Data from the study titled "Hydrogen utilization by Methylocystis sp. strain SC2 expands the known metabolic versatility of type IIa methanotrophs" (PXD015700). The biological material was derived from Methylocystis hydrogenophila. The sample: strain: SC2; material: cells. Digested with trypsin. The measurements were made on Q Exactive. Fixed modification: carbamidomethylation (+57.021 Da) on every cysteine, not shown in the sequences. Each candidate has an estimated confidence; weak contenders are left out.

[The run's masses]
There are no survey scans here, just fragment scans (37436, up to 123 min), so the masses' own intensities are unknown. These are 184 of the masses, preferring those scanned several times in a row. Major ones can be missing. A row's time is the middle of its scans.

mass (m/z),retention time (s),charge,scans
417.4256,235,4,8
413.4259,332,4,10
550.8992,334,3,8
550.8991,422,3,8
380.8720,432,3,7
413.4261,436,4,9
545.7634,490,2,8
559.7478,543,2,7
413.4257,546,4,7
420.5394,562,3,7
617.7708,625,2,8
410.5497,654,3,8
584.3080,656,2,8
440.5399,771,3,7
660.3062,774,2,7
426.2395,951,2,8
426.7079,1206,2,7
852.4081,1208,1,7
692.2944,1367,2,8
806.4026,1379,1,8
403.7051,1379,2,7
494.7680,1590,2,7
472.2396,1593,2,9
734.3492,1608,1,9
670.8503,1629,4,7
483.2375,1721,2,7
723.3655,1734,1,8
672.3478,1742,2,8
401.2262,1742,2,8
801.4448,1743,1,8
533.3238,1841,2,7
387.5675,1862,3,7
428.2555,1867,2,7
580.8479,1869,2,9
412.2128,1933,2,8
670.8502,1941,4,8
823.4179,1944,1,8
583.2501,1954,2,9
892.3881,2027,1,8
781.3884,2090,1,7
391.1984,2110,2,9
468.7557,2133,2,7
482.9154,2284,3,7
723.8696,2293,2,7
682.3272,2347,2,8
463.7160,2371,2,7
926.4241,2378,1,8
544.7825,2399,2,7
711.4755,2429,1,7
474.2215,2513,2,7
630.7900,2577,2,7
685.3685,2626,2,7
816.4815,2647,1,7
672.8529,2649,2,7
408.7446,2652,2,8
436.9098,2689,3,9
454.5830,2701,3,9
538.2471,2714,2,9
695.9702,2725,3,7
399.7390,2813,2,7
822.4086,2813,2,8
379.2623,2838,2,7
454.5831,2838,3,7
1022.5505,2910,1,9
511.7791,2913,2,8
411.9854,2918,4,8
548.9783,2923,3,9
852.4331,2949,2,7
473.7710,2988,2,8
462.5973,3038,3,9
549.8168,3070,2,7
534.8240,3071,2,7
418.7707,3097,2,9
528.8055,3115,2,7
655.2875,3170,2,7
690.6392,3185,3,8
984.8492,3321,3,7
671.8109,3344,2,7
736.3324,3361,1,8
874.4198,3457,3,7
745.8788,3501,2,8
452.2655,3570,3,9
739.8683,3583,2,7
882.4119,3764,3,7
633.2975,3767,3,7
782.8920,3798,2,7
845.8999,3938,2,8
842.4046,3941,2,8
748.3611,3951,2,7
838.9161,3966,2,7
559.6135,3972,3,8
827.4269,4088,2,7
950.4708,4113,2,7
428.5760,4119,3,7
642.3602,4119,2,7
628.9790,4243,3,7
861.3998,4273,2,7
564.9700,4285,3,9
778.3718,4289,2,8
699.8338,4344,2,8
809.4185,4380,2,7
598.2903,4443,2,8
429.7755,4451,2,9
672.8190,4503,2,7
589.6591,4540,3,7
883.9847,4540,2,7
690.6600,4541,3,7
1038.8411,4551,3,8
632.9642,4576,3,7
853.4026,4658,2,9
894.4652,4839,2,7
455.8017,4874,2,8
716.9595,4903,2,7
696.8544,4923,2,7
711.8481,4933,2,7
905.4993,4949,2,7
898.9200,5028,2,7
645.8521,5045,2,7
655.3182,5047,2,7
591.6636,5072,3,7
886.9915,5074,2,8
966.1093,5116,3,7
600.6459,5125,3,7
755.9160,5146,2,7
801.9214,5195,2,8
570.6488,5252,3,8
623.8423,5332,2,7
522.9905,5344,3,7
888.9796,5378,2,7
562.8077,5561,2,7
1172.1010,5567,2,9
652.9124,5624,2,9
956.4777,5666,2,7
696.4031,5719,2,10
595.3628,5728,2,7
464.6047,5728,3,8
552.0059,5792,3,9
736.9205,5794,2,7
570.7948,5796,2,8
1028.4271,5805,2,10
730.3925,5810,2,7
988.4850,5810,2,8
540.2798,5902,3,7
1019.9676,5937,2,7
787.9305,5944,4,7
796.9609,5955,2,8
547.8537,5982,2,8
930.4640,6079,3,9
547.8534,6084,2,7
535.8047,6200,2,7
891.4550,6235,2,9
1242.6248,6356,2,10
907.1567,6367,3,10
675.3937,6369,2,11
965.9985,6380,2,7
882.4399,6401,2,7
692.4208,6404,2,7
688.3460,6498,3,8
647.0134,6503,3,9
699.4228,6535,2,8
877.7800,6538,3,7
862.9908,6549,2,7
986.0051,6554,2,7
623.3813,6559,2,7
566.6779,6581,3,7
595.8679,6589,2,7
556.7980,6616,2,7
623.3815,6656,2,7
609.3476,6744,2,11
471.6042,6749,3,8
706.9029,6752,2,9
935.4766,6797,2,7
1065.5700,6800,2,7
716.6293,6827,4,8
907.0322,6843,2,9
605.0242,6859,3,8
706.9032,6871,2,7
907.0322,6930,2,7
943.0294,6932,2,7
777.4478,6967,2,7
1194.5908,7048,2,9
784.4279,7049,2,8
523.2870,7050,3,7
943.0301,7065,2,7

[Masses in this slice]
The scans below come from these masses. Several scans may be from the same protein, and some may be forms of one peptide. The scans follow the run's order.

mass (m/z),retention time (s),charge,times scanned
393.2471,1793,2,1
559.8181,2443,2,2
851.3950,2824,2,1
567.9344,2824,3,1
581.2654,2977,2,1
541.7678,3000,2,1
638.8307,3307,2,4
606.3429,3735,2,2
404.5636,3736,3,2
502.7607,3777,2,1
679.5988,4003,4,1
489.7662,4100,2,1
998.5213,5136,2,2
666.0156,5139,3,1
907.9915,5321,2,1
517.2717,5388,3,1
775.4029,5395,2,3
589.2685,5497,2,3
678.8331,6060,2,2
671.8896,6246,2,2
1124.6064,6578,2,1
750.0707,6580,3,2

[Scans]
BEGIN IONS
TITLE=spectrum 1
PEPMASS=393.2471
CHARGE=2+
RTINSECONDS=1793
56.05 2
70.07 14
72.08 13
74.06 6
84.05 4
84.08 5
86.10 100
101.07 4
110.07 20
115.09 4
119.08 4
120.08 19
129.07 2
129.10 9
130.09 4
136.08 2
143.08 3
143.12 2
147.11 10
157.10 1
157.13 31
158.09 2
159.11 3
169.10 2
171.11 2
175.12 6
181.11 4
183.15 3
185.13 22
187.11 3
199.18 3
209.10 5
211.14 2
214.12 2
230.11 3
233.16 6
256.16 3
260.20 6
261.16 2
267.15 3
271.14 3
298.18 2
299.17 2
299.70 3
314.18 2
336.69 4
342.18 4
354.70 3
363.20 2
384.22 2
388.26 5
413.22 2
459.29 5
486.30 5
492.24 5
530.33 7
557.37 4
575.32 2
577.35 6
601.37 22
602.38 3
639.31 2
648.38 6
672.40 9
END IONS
Interpretation: LAAAAGALK [very strong, 99%]
Source protein: NAD-dependent succinate-semialdehyde dehydrogenase (F7D13_02640, A0ABX6EDT6, Methylocystis rosea)
Assignments:
- 147.11: y(1)
- 260.20: y(2)
- 388.26: y(4)
- 459.29: y(5)
- 530.33: y(6)
- 601.37: y(7)
- 672.40: y(8)
- 185.13: b(2)
- 256.16: b(3)
- 129.10: y(1)-H2O
- 130.09: y(1)-NH3
- 157.13: a(2)
- 101.07: internal-AG-CO
- 115.09: internal-AA-CO
- 129.07: internal-AG
- 143.08: internal-AA
- 214.12: internal-AAA
- 271.14: internal-AAAG
- 84.08: K-NH3 immonium
- 86.10: L/I immonium

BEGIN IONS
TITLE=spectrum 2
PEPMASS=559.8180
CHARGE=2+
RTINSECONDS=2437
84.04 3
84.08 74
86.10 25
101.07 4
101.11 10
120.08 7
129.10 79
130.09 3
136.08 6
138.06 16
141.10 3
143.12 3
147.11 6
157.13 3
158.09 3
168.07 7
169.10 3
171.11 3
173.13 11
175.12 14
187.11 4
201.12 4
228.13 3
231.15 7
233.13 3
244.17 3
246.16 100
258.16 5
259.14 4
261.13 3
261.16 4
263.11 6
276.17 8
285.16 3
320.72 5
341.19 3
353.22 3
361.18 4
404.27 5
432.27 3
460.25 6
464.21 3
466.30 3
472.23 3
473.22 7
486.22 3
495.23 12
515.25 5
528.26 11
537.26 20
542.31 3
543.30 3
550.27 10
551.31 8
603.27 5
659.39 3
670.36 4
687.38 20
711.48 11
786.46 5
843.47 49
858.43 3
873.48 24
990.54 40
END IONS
Interpretation: KFGVQVVDAR [very strong, 99%]
Source protein: Protein HflC (hflC, A0ABX6EMV3, Methylocystis rosea)
Assignments:
- 175.12: y(1)
- 246.16: y(2)
- 361.18: y(3)
- 460.25: y(4)
- 687.38: y(6)
- 786.46: y(7)
- 843.47: y(8)
- 990.54: y(9)
- 276.17: b(2)
- 659.39: b(6)
- 873.48: b(8)
- 158.09: y(1)-NH3
- 670.36: y(6)-NH3
- 258.16: b(2)-H2O
- 259.14: b(2)-NH3
- 542.31: b(5)-H2O
- 101.11: a(1)
- 551.31: parent-NH3++
- 228.13: internal-VQ
- 285.16: internal-GVQ
- 84.04: Q-NH3 immonium
- 84.08: K-NH3 immonium
- 101.07: Q immonium
- 120.08: F immonium

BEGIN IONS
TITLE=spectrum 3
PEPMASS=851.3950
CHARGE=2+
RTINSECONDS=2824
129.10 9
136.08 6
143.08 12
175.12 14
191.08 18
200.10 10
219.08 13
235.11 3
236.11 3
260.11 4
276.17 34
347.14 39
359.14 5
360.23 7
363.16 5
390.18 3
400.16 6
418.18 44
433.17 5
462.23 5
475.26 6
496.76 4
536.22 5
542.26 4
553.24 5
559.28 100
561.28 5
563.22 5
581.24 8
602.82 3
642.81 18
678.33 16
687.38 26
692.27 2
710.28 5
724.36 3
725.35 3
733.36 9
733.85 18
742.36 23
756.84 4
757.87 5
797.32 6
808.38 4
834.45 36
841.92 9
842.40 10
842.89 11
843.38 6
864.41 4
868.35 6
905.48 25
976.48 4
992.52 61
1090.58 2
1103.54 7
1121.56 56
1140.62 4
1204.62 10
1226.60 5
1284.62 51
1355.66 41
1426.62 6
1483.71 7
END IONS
Interpretation: SMQAYESAFKPGETR [very strong, 99%]
Source protein: Protein HflC (hflC, A0ABX6EMV3, Methylocystis rosea)
Assignments:
- 175.12: y(1)
- 276.17: y(2)
- 462.23: y(4)
- 559.28: y(5)
- 687.38: y(6)
- 834.45: y(7)
- 905.48: y(8)
- 992.52: y(9)
- 496.76: y(9)++
- 1121.56: y(10)
- 561.28: y(10)++
- 1284.62: y(11)
- 642.81: y(11)++
- 1355.66: y(12)
- 678.33: y(12)++
- 1483.71: y(13)
- 742.36: y(13)++
- 219.08: b(2)
- 347.14: b(3)
- 418.18: b(4)
- 581.24: b(5)
- 710.28: b(6)
- 797.32: b(7)
- 868.35: b(8)
- 1426.62: b(13)
- 542.26: y(5)-NH3
- 1103.54: y(10)-H2O
- 733.36: y(13)-H2O++
- 733.85: y(13)-NH3++
- 400.16: b(4)-H2O
- 563.22: b(5)-H2O
- 692.27: b(6)-H2O
- 191.08: a(2)
- 390.18: a(4)
- 553.24: a(5)
- 842.40: parent-H2O++
- 842.89: parent-NH3++
- 200.10: internal-QA
- 235.11: internal-AY
- 260.11: internal-MQ
- 363.16: internal-QAY
- 136.08: Y immonium

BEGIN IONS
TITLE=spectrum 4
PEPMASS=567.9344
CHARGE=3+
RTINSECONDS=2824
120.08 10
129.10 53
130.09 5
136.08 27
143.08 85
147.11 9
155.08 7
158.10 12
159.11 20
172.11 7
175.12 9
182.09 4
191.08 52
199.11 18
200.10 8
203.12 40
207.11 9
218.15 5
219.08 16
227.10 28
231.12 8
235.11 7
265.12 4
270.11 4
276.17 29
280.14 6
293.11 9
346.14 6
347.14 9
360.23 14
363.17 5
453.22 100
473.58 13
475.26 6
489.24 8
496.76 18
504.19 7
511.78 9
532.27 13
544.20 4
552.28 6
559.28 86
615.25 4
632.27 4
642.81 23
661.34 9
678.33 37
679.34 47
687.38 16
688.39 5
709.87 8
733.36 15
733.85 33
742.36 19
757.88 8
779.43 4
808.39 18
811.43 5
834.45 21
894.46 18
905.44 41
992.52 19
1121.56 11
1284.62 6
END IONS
Same neutral mass as scan 3, at another charge and at about the same time. The peaks in common include scan 3's y(7), y(9), y(9)++, y(10), y(11), y(11)++, y(12)++ and y(13)++.
Interpretation: SMQAYESAFKPGETR [very strong, 99%]
Source protein: Protein HflC (hflC, A0ABX6EMV3, Methylocystis rosea)
Assignments:
- 175.12: y(1)
- 276.17: y(2)
- 559.28: y(5)
- 280.14: y(5)++
- 687.38: y(6)
- 834.45: y(7)
- 992.52: y(9)
- 496.76: y(9)++
- 1121.56: y(10)
- 1284.62: y(11)
- 642.81: y(11)++
- 678.33: y(12)++
- 742.36: y(13)++
- 219.08: b(2)
- 347.14: b(3)
- 552.28: y(10)-H2O++
- 733.36: y(13)-H2O++
- 733.85: y(13)-NH3++
- 191.08: a(2)
- 155.08: internal-PG
- 172.11: internal-QA-CO
- 200.10: internal-QA
- 207.11: internal-AY-CO
- 235.11: internal-AY
- 265.12: internal-YE-CO
- 293.11: internal-YE
- 363.17: internal-QAY
- 120.08: F immonium
- 136.08: Y immonium

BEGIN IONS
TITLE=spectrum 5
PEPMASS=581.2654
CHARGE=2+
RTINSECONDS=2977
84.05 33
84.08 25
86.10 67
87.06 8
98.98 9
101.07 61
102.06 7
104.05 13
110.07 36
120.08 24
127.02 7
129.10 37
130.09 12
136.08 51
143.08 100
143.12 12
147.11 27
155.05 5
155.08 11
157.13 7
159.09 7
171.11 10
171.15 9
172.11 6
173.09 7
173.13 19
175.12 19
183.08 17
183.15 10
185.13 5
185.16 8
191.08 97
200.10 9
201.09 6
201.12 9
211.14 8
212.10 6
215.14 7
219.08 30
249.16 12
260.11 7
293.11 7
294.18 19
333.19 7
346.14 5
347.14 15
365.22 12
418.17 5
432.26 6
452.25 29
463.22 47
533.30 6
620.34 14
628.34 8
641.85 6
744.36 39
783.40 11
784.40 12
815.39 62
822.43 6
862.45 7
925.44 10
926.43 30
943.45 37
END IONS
Against scan 3, the neutral mass is about 540.26 Da lighter. The peaks in common include scan 3's b(2), b(3) and b(4). Moved by the same mass: that scan's y(6) to 147.11 (y(1) here), y(7) to 294.18 (y(2) here), y(8) to 365.22 (y(3) here), y(9) to 452.25 (y(4) here), y(11) to 744.36 (y(6) here).
Interpretation: SMQAYESAFK [very strong, 99%]
Source protein: Protein HflC (hflC, A0ABX6EMV3, Methylocystis rosea)
Assignments:
- 147.11: y(1)
- 294.18: y(2)
- 365.22: y(3)
- 452.25: y(4)
- 744.36: y(6)
- 815.39: y(7)
- 943.45: y(8)
- 219.08: b(2)
- 347.14: b(3)
- 418.17: b(4)
- 129.10: y(1)-H2O
- 130.09: y(1)-NH3
- 925.44: y(8)-H2O
- 926.43: y(8)-NH3
- 463.22: y(8)-H2O++
- 191.08: a(2)
- 172.11: internal-QA-CO
- 200.10: internal-QA
- 260.11: internal-MQ
- 293.11: internal-YE
- 84.05: E-H2O immonium
- 84.08: K-NH3 immonium
- 101.07: Q immonium
- 102.06: E immonium
- 104.05: M immonium
- 120.08: F immonium
- 136.08: Y immonium

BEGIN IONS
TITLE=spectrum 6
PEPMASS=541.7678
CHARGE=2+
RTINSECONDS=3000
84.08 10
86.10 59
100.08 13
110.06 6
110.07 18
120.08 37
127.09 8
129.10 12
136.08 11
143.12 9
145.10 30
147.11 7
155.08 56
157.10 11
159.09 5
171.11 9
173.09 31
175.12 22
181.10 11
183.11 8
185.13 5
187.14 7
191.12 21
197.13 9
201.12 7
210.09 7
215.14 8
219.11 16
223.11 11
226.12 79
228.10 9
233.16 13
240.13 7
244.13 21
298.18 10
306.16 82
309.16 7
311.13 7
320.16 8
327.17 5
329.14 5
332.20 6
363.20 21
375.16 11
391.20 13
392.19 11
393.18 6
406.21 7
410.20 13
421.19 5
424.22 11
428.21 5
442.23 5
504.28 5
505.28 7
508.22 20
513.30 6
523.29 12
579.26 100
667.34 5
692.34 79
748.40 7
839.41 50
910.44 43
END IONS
Interpretation: ATAFIASDMR [very strong, 99%]
Source protein: ABC transporter substrate-binding protein (F7D13_03930, A0ABX6EFQ4, Methylocystis rosea)
Assignments:
- 175.12: y(1)
- 306.16: y(2)
- 421.19: y(3)
- 508.22: y(4)
- 579.26: y(5)
- 692.34: y(6)
- 839.41: y(7)
- 910.44: y(8)
- 173.09: b(2)
- 244.13: b(3)
- 391.20: b(4)
- 504.28: b(5)
- 155.08: b(2)-H2O
- 226.12: b(3)-H2O
- 145.10: a(2)
- 363.20: a(4)
- 185.13: internal-IA
- 191.12: internal-AF-CO
- 219.11: internal-AF
- 320.16: internal-TAF
- 332.20: internal-AFI
- 86.10: L/I immonium
- 120.08: F immonium

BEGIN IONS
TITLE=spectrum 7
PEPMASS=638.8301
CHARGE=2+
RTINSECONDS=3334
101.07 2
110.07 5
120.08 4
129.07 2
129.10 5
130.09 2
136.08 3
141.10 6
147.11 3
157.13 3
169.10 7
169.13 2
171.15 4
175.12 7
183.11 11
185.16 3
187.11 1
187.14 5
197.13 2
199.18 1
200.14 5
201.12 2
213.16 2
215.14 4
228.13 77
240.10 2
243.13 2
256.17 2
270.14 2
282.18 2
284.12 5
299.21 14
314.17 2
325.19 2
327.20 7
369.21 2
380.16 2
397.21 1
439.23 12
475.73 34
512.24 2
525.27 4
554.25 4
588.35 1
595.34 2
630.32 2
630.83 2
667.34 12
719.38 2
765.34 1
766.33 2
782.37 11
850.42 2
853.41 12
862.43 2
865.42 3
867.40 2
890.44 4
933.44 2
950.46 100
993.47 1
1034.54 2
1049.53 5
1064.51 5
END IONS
Interpretation: AGVVPAN(deam)IDYTR [very strong, 99%]
Source protein: ABC transporter substrate-binding protein (F7D13_03930, A0ABX6EFQ4, Methylocystis rosea)
Assignments:
- 175.12: y(1)
- 439.23: y(3)
- 554.25: y(4)
- 667.34: y(5)
- 782.37: y(6)
- 853.41: y(7)
- 950.46: y(8)
- 475.73: y(8)++
- 1049.53: y(9)
- 525.27: y(9)++
- 129.07: b(2)
- 228.13: b(3)
- 327.20: b(4)
- 765.34: y(6)-NH3
- 101.07: a(2)
- 200.14: a(3)
- 299.21: a(4)
- 630.32: parent-NH3++
- 141.10: internal-PA-CO
- 169.10: internal-PA
- 169.13: internal-VP-CO
- 197.13: internal-VP
- 256.17: internal-GVV
- 284.12: internal-PAN(deam)
- 397.21: internal-PAN(deam)I
- 512.24: internal-PAN(deam)ID
- 136.08: Y immonium
- 630.83: parent-NH3++ iso1

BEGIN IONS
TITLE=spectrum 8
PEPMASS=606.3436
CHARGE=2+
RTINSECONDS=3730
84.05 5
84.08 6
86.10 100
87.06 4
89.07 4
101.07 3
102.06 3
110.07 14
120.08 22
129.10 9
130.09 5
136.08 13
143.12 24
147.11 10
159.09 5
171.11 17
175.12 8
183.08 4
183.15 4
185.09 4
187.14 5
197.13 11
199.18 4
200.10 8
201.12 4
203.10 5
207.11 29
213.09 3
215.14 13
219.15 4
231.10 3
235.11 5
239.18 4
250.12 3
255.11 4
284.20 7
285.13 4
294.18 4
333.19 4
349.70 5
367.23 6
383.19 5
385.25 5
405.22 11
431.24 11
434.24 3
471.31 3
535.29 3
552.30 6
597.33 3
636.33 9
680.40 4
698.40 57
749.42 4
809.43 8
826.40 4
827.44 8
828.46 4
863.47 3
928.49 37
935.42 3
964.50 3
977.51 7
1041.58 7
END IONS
Interpretation: GLITEPGLHFK [very strong, 99%]
Source protein: Protein HflC (hflC, A0ABX6EMV3, Methylocystis rosea)
Assignments:
- 147.11: y(1)
- 294.18: y(2)
- 431.24: y(3)
- 698.40: y(6)
- 349.70: y(6)++
- 827.44: y(7)
- 928.49: y(8)
- 1041.58: y(9)
- 171.11: b(2)
- 284.20: b(3)
- 385.25: b(4)
- 129.10: y(1)-H2O
- 130.09: y(1)-NH3
- 809.43: y(7)-H2O
- 405.22: y(7)-H2O++
- 367.23: b(4)-H2O
- 143.12: a(2)
- 187.14: internal-IT-CO
- 197.13: internal-IT-H2O
- 203.10: internal-TE-CO
- 213.09: internal-TE-H2O
- 215.14: internal-IT
- 231.10: internal-TE
- 285.13: internal-HF
- 552.30: internal-PGLHF
- 84.05: E-H2O immonium
- 84.08: K-NH3 immonium
- 86.10: L/I immonium
- 102.06: E immonium
- 110.07: H immonium
- 120.08: F immonium

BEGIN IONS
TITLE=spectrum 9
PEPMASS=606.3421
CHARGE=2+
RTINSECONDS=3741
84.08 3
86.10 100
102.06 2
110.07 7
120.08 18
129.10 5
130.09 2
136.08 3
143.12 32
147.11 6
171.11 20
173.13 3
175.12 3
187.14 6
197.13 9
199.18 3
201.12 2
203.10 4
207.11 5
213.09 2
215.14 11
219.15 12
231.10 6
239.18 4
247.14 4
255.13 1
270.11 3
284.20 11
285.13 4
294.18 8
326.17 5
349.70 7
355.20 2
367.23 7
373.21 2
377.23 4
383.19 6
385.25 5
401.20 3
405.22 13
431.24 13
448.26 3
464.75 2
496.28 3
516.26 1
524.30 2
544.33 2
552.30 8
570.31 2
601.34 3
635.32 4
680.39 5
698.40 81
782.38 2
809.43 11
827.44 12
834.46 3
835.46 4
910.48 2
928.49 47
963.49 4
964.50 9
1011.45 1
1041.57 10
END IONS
The same precursor as scan 8 and at about the same time. Recurring here: that scan's y(1), y(2), y(3), y(6), y(6)++, y(7), y(8) and y(9).
Interpretation: GLITEPGLHFK [very strong, 99%]
Source protein: Protein HflC (hflC, A0ABX6EMV3, Methylocystis rosea)
Assignments:
- 147.11: y(1)
- 294.18: y(2)
- 431.24: y(3)
- 544.33: y(4)
- 601.34: y(5)
- 698.40: y(6)
- 349.70: y(6)++
- 827.44: y(7)
- 928.49: y(8)
- 464.75: y(8)++
- 1041.57: y(9)
- 171.11: b(2)
- 284.20: b(3)
- 385.25: b(4)
- 129.10: y(1)-H2O
- 130.09: y(1)-NH3
- 809.43: y(7)-H2O
- 405.22: y(7)-H2O++
- 910.48: y(8)-H2O
- 367.23: b(4)-H2O
- 496.28: b(5)-H2O
- 143.12: a(2)
- 187.14: internal-IT-CO
- 197.13: internal-IT-H2O
- 203.10: internal-TE-CO
- 213.09: internal-TE-H2O
- 215.14: internal-IT
- 231.10: internal-TE
- 285.13: internal-HF
- 552.30: internal-PGLHF
- 84.08: K-NH3 immonium
- 86.10: L/I immonium
- 102.06: E immonium
- 110.07: H immonium
- 120.08: F immonium

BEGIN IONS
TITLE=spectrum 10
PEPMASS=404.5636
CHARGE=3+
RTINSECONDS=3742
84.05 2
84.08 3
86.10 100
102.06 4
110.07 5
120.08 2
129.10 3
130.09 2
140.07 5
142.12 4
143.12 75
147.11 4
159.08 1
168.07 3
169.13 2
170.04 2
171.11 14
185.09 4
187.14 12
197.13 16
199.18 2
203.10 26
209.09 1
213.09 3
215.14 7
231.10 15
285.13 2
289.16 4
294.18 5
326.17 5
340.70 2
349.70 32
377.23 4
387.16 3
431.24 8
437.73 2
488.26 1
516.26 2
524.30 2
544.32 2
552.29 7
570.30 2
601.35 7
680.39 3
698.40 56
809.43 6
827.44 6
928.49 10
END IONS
Same neutral mass as scan 9, in a different charge state and at about the same time. The peaks in common include that scan's y(2), y(3), y(4), y(5), y(6), y(6)++, y(7) and y(8).
Interpretation: GLITEPGLHFK [very strong, 99%]
Source protein: Protein HflC (hflC, A0ABX6EMV3, Methylocystis rosea)
Assignments:
- 147.11: y(1)
- 294.18: y(2)
- 431.24: y(3)
- 544.32: y(4)
- 601.35: y(5)
- 698.40: y(6)
- 349.70: y(6)++
- 827.44: y(7)
- 928.49: y(8)
- 171.11: b(2)
- 129.10: y(1)-H2O
- 130.09: y(1)-NH3
- 809.43: y(7)-H2O
- 143.12: a(2)
- 187.14: internal-IT-CO
- 197.13: internal-IT-H2O
- 203.10: internal-TE-CO
- 213.09: internal-TE-H2O
- 215.14: internal-IT
- 231.10: internal-TE
- 285.13: internal-HF
- 552.29: internal-PGLHF
- 84.05: E-H2O immonium
- 84.08: K-NH3 immonium
- 86.10: L/I immonium
- 102.06: E immonium
- 110.07: H immonium
- 120.08: F immonium

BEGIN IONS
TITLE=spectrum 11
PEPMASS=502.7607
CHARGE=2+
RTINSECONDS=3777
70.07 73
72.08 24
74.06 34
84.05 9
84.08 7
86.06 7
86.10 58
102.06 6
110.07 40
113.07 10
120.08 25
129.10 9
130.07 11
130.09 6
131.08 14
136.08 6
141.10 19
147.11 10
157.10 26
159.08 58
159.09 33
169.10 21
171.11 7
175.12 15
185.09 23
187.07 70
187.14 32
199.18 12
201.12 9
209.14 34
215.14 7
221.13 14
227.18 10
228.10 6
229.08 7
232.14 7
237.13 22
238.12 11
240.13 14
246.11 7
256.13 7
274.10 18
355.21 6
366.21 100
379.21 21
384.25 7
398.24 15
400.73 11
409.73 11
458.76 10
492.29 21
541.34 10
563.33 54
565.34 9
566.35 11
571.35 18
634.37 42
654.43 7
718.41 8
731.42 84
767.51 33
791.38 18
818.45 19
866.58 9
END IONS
Interpretation: DASPAALFGR [very strong, 99%]
Source protein: Hsp33 family molecular chaperone (F7D13_10190, A0ABX6EIA1, Methylocystis rosea)
Assignments:
- 175.12: y(1)
- 232.14: y(2)
- 379.21: y(3)
- 492.29: y(4)
- 563.33: y(5)
- 634.37: y(6)
- 731.42: y(7)
- 366.21: y(7)++
- 818.45: y(8)
- 409.73: y(8)++
- 187.07: b(2)
- 274.10: b(3)
- 400.73: y(8)-H2O++
- 159.08: a(2)
- 246.11: a(3)
- 141.10: internal-PA-CO
- 157.10: internal-SP-CO
- 169.10: internal-PA
- 185.09: internal-SP
- 238.12: internal-ASP-H2O
- 240.13: internal-PAA
- 256.13: internal-ASP
- 70.07: P immonium
- 86.10: L/I immonium
- 120.08: F immonium

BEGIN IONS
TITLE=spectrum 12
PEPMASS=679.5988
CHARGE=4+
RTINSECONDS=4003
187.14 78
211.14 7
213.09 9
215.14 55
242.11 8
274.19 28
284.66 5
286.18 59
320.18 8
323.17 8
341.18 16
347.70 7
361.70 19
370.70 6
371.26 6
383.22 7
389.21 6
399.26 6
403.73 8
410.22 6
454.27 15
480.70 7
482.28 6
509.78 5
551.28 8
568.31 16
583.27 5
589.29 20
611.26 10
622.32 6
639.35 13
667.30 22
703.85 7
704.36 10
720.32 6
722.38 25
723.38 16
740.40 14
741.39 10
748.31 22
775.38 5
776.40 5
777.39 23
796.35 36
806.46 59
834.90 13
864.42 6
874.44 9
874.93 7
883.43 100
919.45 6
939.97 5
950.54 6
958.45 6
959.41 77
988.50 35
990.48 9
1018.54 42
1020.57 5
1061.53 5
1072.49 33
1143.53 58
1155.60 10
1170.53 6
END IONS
Interpretation: PGSVINATPLPDFGGHHPDPNLVHAR [very strong, 99%]
Source protein: phosphoglucomutase (alpha-D-glucose-1,6-bisphosphate-dependent) (F7D13_04495, A0ABX6EEY3, Methylocystis rosea)
Assignments:
- 383.22: y(3)
- 482.28: y(4)
- 806.46: y(7)
- 403.73: y(7)++
- 1018.54: y(9)
- 509.78: y(9)++
- 1155.60: y(10)
- 703.85: y(13)++
- 777.39: y(14)++
- 834.90: y(15)++
- 883.43: y(16)++
- 589.29: y(16)+++
- 939.97: y(17)++
- 988.50: y(18)++
- 242.11: b(3)
- 341.18: b(4)
- 454.27: b(5)
- 568.31: b(6)
- 639.35: b(7)
- 740.40: b(8)
- 950.54: b(10)
- 323.17: b(4)-H2O
- 551.28: b(6)-NH3
- 622.32: b(7)-NH3
- 722.38: b(8)-H2O
- 211.14: internal-PL
- 213.09: internal-PD
- 611.26: internal-PDFGGH
- 704.36: y(13)++ iso1

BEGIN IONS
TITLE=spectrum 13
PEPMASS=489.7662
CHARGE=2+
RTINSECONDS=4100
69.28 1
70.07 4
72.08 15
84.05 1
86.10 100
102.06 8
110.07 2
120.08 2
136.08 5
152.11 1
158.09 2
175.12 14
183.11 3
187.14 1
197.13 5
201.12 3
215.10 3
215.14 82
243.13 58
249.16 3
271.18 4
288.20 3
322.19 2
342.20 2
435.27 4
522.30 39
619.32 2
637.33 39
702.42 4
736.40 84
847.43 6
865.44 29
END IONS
Interpretation: LEVDSFIR [very strong, 99%]
Source protein: Protein HflC (hflC, A0ABX6EMV3, Methylocystis rosea)
Assignments:
- 175.12: y(1)
- 288.20: y(2)
- 435.27: y(3)
- 522.30: y(4)
- 637.33: y(5)
- 736.40: y(6)
- 865.44: y(7)
- 243.13: b(2)
- 342.20: b(3)
- 158.09: y(1)-NH3
- 271.18: y(2)-NH3
- 619.32: y(5)-H2O
- 847.43: y(7)-H2O
- 215.14: a(2)
- 215.10: internal-VD
- 72.08: V immonium
- 84.05: E-H2O immonium
- 86.10: L/I immonium
- 102.06: E immonium
- 120.08: F immonium

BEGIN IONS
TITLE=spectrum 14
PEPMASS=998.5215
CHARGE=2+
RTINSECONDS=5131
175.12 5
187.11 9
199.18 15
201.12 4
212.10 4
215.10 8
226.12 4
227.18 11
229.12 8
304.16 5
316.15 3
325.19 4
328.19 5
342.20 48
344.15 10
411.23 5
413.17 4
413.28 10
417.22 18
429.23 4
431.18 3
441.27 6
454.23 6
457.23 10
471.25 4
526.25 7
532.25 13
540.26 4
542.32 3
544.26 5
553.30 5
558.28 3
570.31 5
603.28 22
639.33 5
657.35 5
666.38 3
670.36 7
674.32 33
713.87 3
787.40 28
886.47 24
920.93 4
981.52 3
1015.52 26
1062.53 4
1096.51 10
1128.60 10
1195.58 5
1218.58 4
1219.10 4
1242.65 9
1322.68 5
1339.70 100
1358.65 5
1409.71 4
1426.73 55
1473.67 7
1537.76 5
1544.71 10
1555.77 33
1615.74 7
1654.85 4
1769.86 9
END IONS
Interpretation: ILDVESPNLEVLAADNQR [very strong, 99%]
Source protein: Protein HflC (hflC, A0ABX6EMV3, Methylocystis rosea)
Assignments:
- 175.12: y(1)
- 417.22: y(3)
- 532.25: y(4)
- 603.28: y(5)
- 674.32: y(6)
- 787.40: y(7)
- 886.47: y(8)
- 1015.52: y(9)
- 1128.60: y(10)
- 1242.65: y(11)
- 1339.70: y(12)
- 670.36: y(12)++
- 1426.73: y(13)
- 713.87: y(13)++
- 1555.77: y(14)
- 1654.85: y(15)
- 1769.86: y(16)
- 227.18: b(2)
- 342.20: b(3)
- 441.27: b(4)
- 570.31: b(5)
- 657.35: b(6)
- 981.52: b(9)
- 1322.68: y(12)-NH3
- 1409.71: y(13)-NH3
- 1537.76: y(14)-H2O
- 639.33: b(6)-H2O
- 199.18: a(2)
- 413.28: a(4)
- 542.32: a(5)
- 187.11: internal-DV-CO
- 201.12: internal-LD-CO
- 212.10: internal-PN
- 215.10: internal-DV
- 229.12: internal-LD
- 316.15: internal-VES
- 325.19: internal-PNL
- 328.19: internal-LDV
- 344.15: internal-DVE
- 431.18: internal-DVES
- 454.23: internal-PNLE
- 457.23: internal-LDVE
- 553.30: internal-PNLEV
- 666.38: internal-PNLEVL

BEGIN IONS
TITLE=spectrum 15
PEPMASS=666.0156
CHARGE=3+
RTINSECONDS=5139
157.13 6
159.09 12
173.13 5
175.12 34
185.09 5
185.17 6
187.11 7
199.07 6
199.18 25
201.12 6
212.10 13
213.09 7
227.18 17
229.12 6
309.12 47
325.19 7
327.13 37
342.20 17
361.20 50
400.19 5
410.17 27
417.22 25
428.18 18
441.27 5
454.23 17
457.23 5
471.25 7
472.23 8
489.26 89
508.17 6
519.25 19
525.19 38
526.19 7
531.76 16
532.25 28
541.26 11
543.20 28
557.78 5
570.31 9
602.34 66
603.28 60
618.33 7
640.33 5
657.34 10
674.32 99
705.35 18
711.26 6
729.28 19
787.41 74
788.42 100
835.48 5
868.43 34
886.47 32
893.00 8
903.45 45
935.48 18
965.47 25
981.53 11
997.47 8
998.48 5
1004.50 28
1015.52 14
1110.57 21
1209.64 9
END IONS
Same neutral mass as scan 14, in a different charge state and at about the same time. Recurring here: that scan's b(9), y(1), y(3), y(4), y(6), y(7), y(8) and y(9).
Interpretation: ILDVESPNLEVLAADNQR [very strong, 99%]
Source protein: Protein HflC (hflC, A0ABX6EMV3, Methylocystis rosea)
Assignments:
- 175.12: y(1)
- 417.22: y(3)
- 532.25: y(4)
- 674.32: y(6)
- 787.41: y(7)
- 886.47: y(8)
- 1015.52: y(9)
- 227.18: b(2)
- 342.20: b(3)
- 441.27: b(4)
- 570.31: b(5)
- 657.34: b(6)
- 868.43: b(8)
- 981.53: b(9)
- 1110.57: b(10)
- 1209.64: b(11)
- 400.19: y(3)-NH3
- 998.48: y(9)-NH3
- 705.35: y(13)-NH3++
- 199.18: a(2)
- 325.19: internal-PNL
- 428.18: internal-ESPN
- 454.23: internal-PNLE
- 457.23: internal-LDVE

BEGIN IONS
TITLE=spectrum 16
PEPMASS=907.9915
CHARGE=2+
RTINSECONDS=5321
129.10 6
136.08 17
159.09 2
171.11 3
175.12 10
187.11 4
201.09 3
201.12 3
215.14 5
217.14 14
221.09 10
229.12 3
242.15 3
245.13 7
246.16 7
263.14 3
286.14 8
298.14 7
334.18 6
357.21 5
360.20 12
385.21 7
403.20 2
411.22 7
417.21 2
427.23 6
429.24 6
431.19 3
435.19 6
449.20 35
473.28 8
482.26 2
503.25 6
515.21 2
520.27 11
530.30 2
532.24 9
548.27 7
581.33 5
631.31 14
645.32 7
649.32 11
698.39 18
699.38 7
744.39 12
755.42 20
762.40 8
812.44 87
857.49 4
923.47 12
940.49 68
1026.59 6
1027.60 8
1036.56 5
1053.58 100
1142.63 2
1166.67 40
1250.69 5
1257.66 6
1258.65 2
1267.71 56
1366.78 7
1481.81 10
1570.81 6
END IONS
Interpretation: YGLDVTLLQGGPQLNAR [very strong, 99%]
Source protein: ABC transporter substrate-binding protein (F7D13_03930, A0ABX6EFQ4, Methylocystis rosea)
Assignments:
- 175.12: y(1)
- 246.16: y(2)
- 360.20: y(3)
- 473.28: y(4)
- 698.39: y(6)
- 755.42: y(7)
- 812.44: y(8)
- 940.49: y(9)
- 1053.58: y(10)
- 1166.67: y(11)
- 1267.71: y(12)
- 1366.78: y(13)
- 1481.81: y(14)
- 221.09: b(2)
- 334.18: b(3)
- 449.20: b(4)
- 548.27: b(5)
- 649.32: b(6)
- 762.40: b(7)
- 923.47: y(9)-NH3
- 1250.69: y(12)-NH3
- 431.19: b(4)-H2O
- 631.31: b(6)-H2O
- 744.39: b(7)-H2O
- 520.27: a(5)
- 171.11: internal-GL
- 201.12: internal-VT
- 215.14: internal-TL
- 229.12: internal-LD
- 242.15: internal-LQ
- 286.14: internal-GLD
- 385.21: internal-GLDV
- 427.23: internal-QLNA
- 429.24: internal-LDVT
- 136.08: Y immonium

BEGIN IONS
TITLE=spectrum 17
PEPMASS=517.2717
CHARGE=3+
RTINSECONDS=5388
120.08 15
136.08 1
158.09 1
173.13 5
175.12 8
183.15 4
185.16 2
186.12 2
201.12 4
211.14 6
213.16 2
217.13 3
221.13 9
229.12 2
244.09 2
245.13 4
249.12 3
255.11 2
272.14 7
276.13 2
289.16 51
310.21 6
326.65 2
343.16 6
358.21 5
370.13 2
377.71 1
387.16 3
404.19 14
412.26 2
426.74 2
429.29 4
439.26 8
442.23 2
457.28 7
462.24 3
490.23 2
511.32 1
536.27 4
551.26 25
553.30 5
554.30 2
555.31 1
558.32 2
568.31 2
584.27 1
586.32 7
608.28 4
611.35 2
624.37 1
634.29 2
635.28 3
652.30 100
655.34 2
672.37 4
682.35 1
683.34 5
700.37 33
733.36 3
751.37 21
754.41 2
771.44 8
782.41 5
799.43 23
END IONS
Interpretation: FPLVENVVTFDNR [very strong, 99%]
Source protein: Protein HflC (hflC, A0ABX6EMV3, Methylocystis rosea)
Assignments:
- 175.12: y(1)
- 289.16: y(2)
- 404.19: y(3)
- 551.26: y(4)
- 276.13: y(4)++
- 652.30: y(5)
- 326.65: y(5)++
- 751.37: y(6)
- 245.13: b(2)
- 358.21: b(3)
- 457.28: b(4)
- 586.32: b(5)
- 700.37: b(6)
- 799.43: b(7)
- 158.09: y(1)-NH3
- 272.14: y(2)-NH3
- 387.16: y(3)-NH3
- 634.29: y(5)-H2O
- 635.28: y(5)-NH3
- 733.36: y(6)-H2O
- 568.31: b(5)-H2O
- 682.35: b(6)-H2O
- 683.34: b(6)-NH3
- 782.41: b(7)-NH3
- 217.13: a(2)
- 429.29: a(4)
- 672.37: a(6)
- 771.44: a(7)
- 173.13: internal-VT-CO
- 183.15: internal-PL-CO
- 185.16: internal-LV-CO
- 201.12: internal-VT
- 211.14: internal-PL
- 213.16: internal-LV
- 221.13: internal-TF-CO
- 229.12: internal-VE
- 244.09: internal-EN
- 249.12: internal-TF
- 310.21: internal-PLV
- 343.16: internal-VEN
- 439.26: internal-PLVE
- 442.23: internal-VENV
- 553.30: internal-PLVEN
- 120.08: F immonium

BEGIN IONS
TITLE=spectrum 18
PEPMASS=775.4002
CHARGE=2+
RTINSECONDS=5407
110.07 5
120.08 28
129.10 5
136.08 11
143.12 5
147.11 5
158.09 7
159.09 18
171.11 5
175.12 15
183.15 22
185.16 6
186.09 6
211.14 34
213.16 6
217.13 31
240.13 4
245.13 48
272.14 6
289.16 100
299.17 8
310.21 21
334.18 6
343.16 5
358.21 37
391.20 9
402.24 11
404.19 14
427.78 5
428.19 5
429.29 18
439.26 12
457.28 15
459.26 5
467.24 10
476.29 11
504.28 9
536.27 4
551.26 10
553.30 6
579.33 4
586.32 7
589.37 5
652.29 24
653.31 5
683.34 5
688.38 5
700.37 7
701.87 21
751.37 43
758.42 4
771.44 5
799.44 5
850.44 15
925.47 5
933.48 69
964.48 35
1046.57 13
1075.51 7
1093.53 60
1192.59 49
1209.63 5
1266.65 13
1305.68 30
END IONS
The same neutral mass as scan 17, at another charge and at about the same time. Recurring here: that scan's b(5), b(6), b(7), y(1), y(2), y(3), y(4) and y(6).
Interpretation: FPLVENVVTFDNR [very strong, 99%]
Source protein: Protein HflC (hflC, A0ABX6EMV3, Methylocystis rosea)
Assignments:
- 175.12: y(1)
- 289.16: y(2)
- 404.19: y(3)
- 551.26: y(4)
- 751.37: y(6)
- 850.44: y(7)
- 964.48: y(8)
- 1093.53: y(9)
- 1192.59: y(10)
- 1305.68: y(11)
- 701.87: y(12)++
- 245.13: b(2)
- 358.21: b(3)
- 457.28: b(4)
- 586.32: b(5)
- 700.37: b(6)
- 799.44: b(7)
- 158.09: y(1)-NH3
- 272.14: y(2)-NH3
- 1075.51: y(9)-H2O
- 683.34: b(6)-NH3
- 217.13: a(2)
- 429.29: a(4)
- 771.44: a(7)
- 183.15: internal-PL-CO
- 185.16: internal-LV-CO
- 211.14: internal-PL
- 213.16: internal-LV
- 310.21: internal-PLV
- 343.16: internal-VEN
- 439.26: internal-PLVE
- 553.30: internal-PLVEN
- 120.08: F immonium
Likely co-fragmented peptide: LGIGYLPQEASVFR/2 at m/z 775.42, with b(2) 171.11, b(5) 504.28, y(5) 579.33, y(8) 933.48, y(9) 1046.57, y(11) 1266.65

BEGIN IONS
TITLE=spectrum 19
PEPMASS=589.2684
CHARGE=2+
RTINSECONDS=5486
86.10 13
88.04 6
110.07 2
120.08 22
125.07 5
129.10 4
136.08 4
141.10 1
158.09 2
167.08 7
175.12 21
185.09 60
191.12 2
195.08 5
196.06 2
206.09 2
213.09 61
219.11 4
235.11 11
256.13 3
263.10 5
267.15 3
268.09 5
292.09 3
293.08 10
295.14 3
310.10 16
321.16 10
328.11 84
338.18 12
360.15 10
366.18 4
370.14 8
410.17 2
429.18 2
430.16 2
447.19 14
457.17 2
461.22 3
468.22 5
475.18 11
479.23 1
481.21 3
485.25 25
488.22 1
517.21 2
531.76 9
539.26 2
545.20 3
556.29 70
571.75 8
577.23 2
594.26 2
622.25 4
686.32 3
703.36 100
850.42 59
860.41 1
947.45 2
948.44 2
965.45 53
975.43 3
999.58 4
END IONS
Interpretation: DPDFFAFYR [very strong, 99%]
Source protein: Protein HflC (hflC, A0ABX6EMV3, Methylocystis rosea)
Assignments:
- 175.12: y(1)
- 338.18: y(2)
- 485.25: y(3)
- 556.29: y(4)
- 703.36: y(5)
- 850.42: y(6)
- 965.45: y(7)
- 531.76: y(8)++
- 213.09: b(2)
- 328.11: b(3)
- 475.18: b(4)
- 622.25: b(5)
- 158.09: y(1)-NH3
- 321.16: y(2)-NH3
- 468.22: y(3)-NH3
- 539.26: y(4)-NH3
- 947.45: y(7)-H2O
- 195.08: b(2)-H2O
- 310.10: b(3)-H2O
- 457.17: b(4)-H2O
- 88.04: a(1)
- 185.09: a(2)
- 447.19: a(4)
- 594.26: a(5)
- 191.12: internal-FA-CO
- 219.11: internal-FA
- 235.11: internal-DF-CO
- 263.10: internal-DF
- 267.15: internal-FF-CO
- 295.14: internal-FF
- 360.15: internal-PDF
- 366.18: internal-FFA
- 410.17: internal-DFF
- 481.21: internal-DFFA
- 120.08: F immonium
- 136.08: Y immonium

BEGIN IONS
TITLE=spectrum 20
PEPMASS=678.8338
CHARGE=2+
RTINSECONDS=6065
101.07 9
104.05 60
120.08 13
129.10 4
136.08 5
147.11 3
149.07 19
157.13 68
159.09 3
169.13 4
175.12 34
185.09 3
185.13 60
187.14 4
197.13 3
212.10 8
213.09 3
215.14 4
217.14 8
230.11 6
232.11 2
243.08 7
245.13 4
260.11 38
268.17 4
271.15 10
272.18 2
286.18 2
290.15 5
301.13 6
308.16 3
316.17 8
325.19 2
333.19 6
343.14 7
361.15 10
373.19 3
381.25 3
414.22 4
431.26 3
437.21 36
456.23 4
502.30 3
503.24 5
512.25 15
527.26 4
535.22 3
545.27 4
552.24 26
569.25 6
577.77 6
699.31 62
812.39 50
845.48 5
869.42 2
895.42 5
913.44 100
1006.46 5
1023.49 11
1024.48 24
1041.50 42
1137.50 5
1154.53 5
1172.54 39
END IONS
Interpretation: ALMQTLFDFDR [very strong, 99%]
Source protein: phosphoglucomutase (alpha-D-glucose-1,6-bisphosphate-dependent) (F7D13_04495, A0ABX6EEY3, Methylocystis rosea)
Assignments:
- 175.12: y(1)
- 290.15: y(2)
- 437.21: y(3)
- 552.24: y(4)
- 699.31: y(5)
- 812.39: y(6)
- 913.44: y(7)
- 1041.50: y(8)
- 1172.54: y(9)
- 185.13: b(2)
- 316.17: b(3)
- 545.27: b(5)
- 535.22: y(4)-NH3
- 895.42: y(7)-H2O
- 1023.49: y(8)-H2O
- 1024.48: y(8)-NH3
- 512.25: y(8)-H2O++
- 1154.53: y(9)-H2O
- 577.77: y(9)-H2O++
- 527.26: b(5)-H2O
- 157.13: a(2)
- 187.14: internal-TL-CO
- 197.13: internal-TL-H2O
- 212.10: internal-QT-H2O
- 215.14: internal-TL
- 217.14: internal-LM-CO
- 230.11: internal-QT
- 232.11: internal-MQ-CO
- 245.13: internal-LM
- 260.11: internal-MQ
- 343.14: internal-MQT-H2O
- 361.15: internal-MQT
- 373.19: internal-LMQ
- 101.07: Q immonium
- 104.05: M immonium
- 120.08: F immonium

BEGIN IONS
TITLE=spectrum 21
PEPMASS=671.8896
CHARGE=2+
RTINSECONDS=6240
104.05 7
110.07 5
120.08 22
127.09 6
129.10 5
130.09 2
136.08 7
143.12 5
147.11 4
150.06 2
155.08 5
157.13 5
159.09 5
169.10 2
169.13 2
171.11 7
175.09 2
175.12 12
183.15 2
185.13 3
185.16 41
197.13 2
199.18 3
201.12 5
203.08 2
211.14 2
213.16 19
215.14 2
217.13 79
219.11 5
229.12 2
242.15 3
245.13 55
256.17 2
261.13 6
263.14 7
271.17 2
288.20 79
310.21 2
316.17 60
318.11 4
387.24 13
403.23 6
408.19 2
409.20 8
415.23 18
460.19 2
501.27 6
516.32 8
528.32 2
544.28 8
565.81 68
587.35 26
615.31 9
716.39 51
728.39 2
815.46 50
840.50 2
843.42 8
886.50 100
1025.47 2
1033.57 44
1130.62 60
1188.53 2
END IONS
Interpretation: VLPFAVEALDLR [very strong, 99%]
Source protein: Hsp33 family molecular chaperone (F7D13_10190, A0ABX6EIA1, Methylocystis rosea)
Assignments:
- 175.12: y(1)
- 288.20: y(2)
- 403.23: y(3)
- 587.35: y(5)
- 716.39: y(6)
- 815.46: y(7)
- 886.50: y(8)
- 1033.57: y(9)
- 1130.62: y(10)
- 565.81: y(10)++
- 213.16: b(2)
- 310.21: b(3)
- 528.32: b(5)
- 271.17: y(2)-NH3
- 185.16: a(2)
- 143.12: internal-AV-CO
- 157.13: internal-AL-CO
- 171.11: internal-AV
- 183.15: internal-LP-CO
- 185.13: internal-AL
- 201.12: internal-VE-CO
- 211.14: internal-LP
- 217.13: internal-PF-CO
- 219.11: internal-FA
- 229.12: internal-VE
- 245.13: internal-PF
- 316.17: internal-PFA
- 415.23: internal-PFAV
- 544.28: internal-PFAVE
- 615.31: internal-PFAVEA
- 120.08: F immonium

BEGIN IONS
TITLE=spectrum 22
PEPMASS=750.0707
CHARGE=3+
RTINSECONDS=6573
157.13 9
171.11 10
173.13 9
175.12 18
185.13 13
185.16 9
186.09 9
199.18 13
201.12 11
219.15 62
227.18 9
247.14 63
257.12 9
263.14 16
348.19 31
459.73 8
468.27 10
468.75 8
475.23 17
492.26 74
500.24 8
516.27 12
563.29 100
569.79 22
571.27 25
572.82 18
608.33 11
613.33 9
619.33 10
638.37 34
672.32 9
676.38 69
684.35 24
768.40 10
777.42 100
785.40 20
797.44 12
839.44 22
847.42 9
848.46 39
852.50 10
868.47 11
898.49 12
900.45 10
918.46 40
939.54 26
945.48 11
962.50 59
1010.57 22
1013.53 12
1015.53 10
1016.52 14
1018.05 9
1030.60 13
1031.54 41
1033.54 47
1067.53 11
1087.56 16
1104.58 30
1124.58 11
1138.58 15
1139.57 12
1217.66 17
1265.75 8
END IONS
Interpretation: FVTPSDSLAILAANATIAPGYR [very strong, 99%]
Source protein: phosphoglucomutase (alpha-D-glucose-1,6-bisphosphate-dependent) (F7D13_04495, A0ABX6EEY3, Methylocystis rosea)
Assignments:
- 175.12: y(1)
- 492.26: y(4)
- 563.29: y(5)
- 676.38: y(6)
- 777.42: y(7)
- 848.46: y(8)
- 962.50: y(9)
- 1033.54: y(10)
- 1104.58: y(11)
- 1217.66: y(12)
- 247.14: b(2)
- 348.19: b(3)
- 847.42: b(8)
- 918.46: b(9)
- 1031.54: b(10)
- 475.23: y(4)-NH3
- 945.48: y(9)-NH3
- 1015.53: y(10)-H2O
- 1016.52: y(10)-NH3
- 1087.56: y(11)-NH3
- 900.45: b(9)-H2O
- 1013.53: b(10)-H2O
- 219.15: a(2)
- 157.13: internal-LA-CO
- 173.13: internal-VT-CO
- 185.13: internal-LA
- 186.09: internal-AN
- 199.18: internal-IL-CO
- 201.12: internal-VT
- 227.18: internal-IL
- 257.12: internal-AAN
- 500.24: internal-PSDSL
- 571.27: internal-PSDSLA
Likely co-fragmented peptide: FDAAHLLAPMAVASTLGLGHVR/3 at m/z 749.74, with y(4) 468.27, y(6) 638.37, b(7) 768.40, b(8) 839.44, y(9) 939.54, y(10) 1010.57

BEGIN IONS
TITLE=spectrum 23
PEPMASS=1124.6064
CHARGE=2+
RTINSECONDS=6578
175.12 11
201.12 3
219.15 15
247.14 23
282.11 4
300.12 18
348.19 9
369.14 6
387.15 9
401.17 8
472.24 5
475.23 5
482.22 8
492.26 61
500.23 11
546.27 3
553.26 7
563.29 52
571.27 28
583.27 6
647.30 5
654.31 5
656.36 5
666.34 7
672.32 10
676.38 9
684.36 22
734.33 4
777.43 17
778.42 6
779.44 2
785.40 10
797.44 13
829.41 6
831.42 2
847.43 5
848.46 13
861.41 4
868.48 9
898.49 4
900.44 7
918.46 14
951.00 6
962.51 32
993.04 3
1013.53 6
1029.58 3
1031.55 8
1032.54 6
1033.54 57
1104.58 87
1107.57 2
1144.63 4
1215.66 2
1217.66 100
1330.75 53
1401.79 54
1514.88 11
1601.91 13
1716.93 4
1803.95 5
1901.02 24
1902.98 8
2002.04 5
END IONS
Same neutral mass as scan 22, in a different charge state and at about the same time. Recurring here: that scan's y(5), y(6), y(7), y(8), y(9), y(10), y(11) and y(12).
Interpretation: FVTPSDSLAILAANATIAPGYR [very strong, 99%]
Source protein: phosphoglucomutase (alpha-D-glucose-1,6-bisphosphate-dependent) (F7D13_04495, A0ABX6EEY3, Methylocystis rosea)
Assignments:
- 175.12: y(1)
- 492.26: y(4)
- 563.29: y(5)
- 676.38: y(6)
- 777.43: y(7)
- 848.46: y(8)
- 962.51: y(9)
- 1033.54: y(10)
- 1104.58: y(11)
- 1217.66: y(12)
- 1330.75: y(13)
- 1401.79: y(14)
- 1514.88: y(15)
- 1601.91: y(16)
- 1716.93: y(17)
- 1803.95: y(18)
- 1901.02: y(19)
- 951.00: y(19)++
- 2002.04: y(20)
- 247.14: b(2)
- 348.19: b(3)
- 647.30: b(6)
- 734.33: b(7)
- 847.43: b(8)
- 918.46: b(9)
- 1031.55: b(10)
- 1144.63: b(11)
- 1215.66: b(12)
- 475.23: y(4)-NH3
- 546.27: y(5)-NH3
- 829.41: b(8)-H2O
- 900.44: b(9)-H2O
- 1013.53: b(10)-H2O
- 219.15: a(2)
- 201.12: internal-VT
- 282.11: internal-PSD-H2O
- 300.12: internal-PSD
- 387.15: internal-PSDS
- 401.17: internal-TPSD
- 500.23: internal-PSDSL
- 571.27: internal-PSDSLA

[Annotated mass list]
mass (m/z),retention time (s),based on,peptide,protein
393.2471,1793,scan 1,LAAAAGALK,NAD-dependent succinate-semialdehyde dehydrogenase (A0ABX6EDT6)
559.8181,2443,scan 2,KFGVQVVDAR,hflC
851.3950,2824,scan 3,SMQAYESAFKPGETR,hflC
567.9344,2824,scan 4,SMQAYESAFKPGETR,hflC
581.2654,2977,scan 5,SMQAYESAFK,hflC
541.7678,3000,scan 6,ATAFIASDMR,ABC transporter substrate-binding protein (A0ABX6EFQ4)
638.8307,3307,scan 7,AGVVPAN(deam)IDYTR,ABC transporter substrate-binding protein (A0ABX6EFQ4)
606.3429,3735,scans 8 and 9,GLITEPGLHFK,hflC
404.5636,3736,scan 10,GLITEPGLHFK,hflC
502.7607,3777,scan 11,DASPAALFGR,Hsp33 family molecular chaperone (A0ABX6EIA1)
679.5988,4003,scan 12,PGSVINATPLPDFGGHHPDPNLVHAR,"phosphoglucomutase (alpha-D-glucose-1,6-bisphosphate-dependent) (A0ABX6EEY3)"
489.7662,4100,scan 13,LEVDSFIR,hflC
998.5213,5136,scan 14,ILDVESPNLEVLAADNQR,hflC
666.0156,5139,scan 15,ILDVESPNLEVLAADNQR,hflC
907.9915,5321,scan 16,YGLDVTLLQGGPQLNAR,ABC transporter substrate-binding protein (A0ABX6EFQ4)
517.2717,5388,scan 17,FPLVENVVTFDNR,hflC
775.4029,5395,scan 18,FPLVENVVTFDNR,hflC
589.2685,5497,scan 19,DPDFFAFYR,hflC
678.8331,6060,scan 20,ALMQTLFDFDR,"phosphoglucomutase (alpha-D-glucose-1,6-bisphosphate-dependent) (A0ABX6EEY3)"
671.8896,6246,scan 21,VLPFAVEALDLR,Hsp33 family molecular chaperone (A0ABX6EIA1)
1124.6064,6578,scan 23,FVTPSDSLAILAANATIAPGYR,"phosphoglucomutase (alpha-D-glucose-1,6-bisphosphate-dependent) (A0ABX6EEY3)"
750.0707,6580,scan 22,FVTPSDSLAILAANATIAPGYR,"phosphoglucomutase (alpha-D-glucose-1,6-bisphosphate-dependent) (A0ABX6EEY3)"

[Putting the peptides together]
- Scans 2, 3, 4, 5, 8, 9, 10, 13, 14, 15, 17, 18 and 19: 8 peptides of Protein HflC (hflC, A0ABX6EMV3, Methylocystis rosea). These scans cover residues 46-95, 160-169 and 250-273 of its 308 residues.
- Scans 6, 7 and 16: 3 peptides of ABC transporter substrate-binding protein (F7D13_03930, A0ABX6EFQ4, Methylocystis rosea). These scans cover residues 61-77, 137-146 and 311-322 of its 340 residues.
- Scans 11 and 21: 2 peptides of Hsp33 family molecular chaperone (F7D13_10190, A0ABX6EIA1, Methylocystis rosea). These scans cover residues 22-33 and 119-128 of its 323 residues.
- Scans 12, 20, 22 and 23: 3 peptides of phosphoglucomutase (alpha-D-glucose-1,6-bisphosphate-dependent) (F7D13_04495, A0ABX6EEY3, Methylocystis rosea). These scans cover residues 190-200, 236-261 and 294-315 of its 546 residues.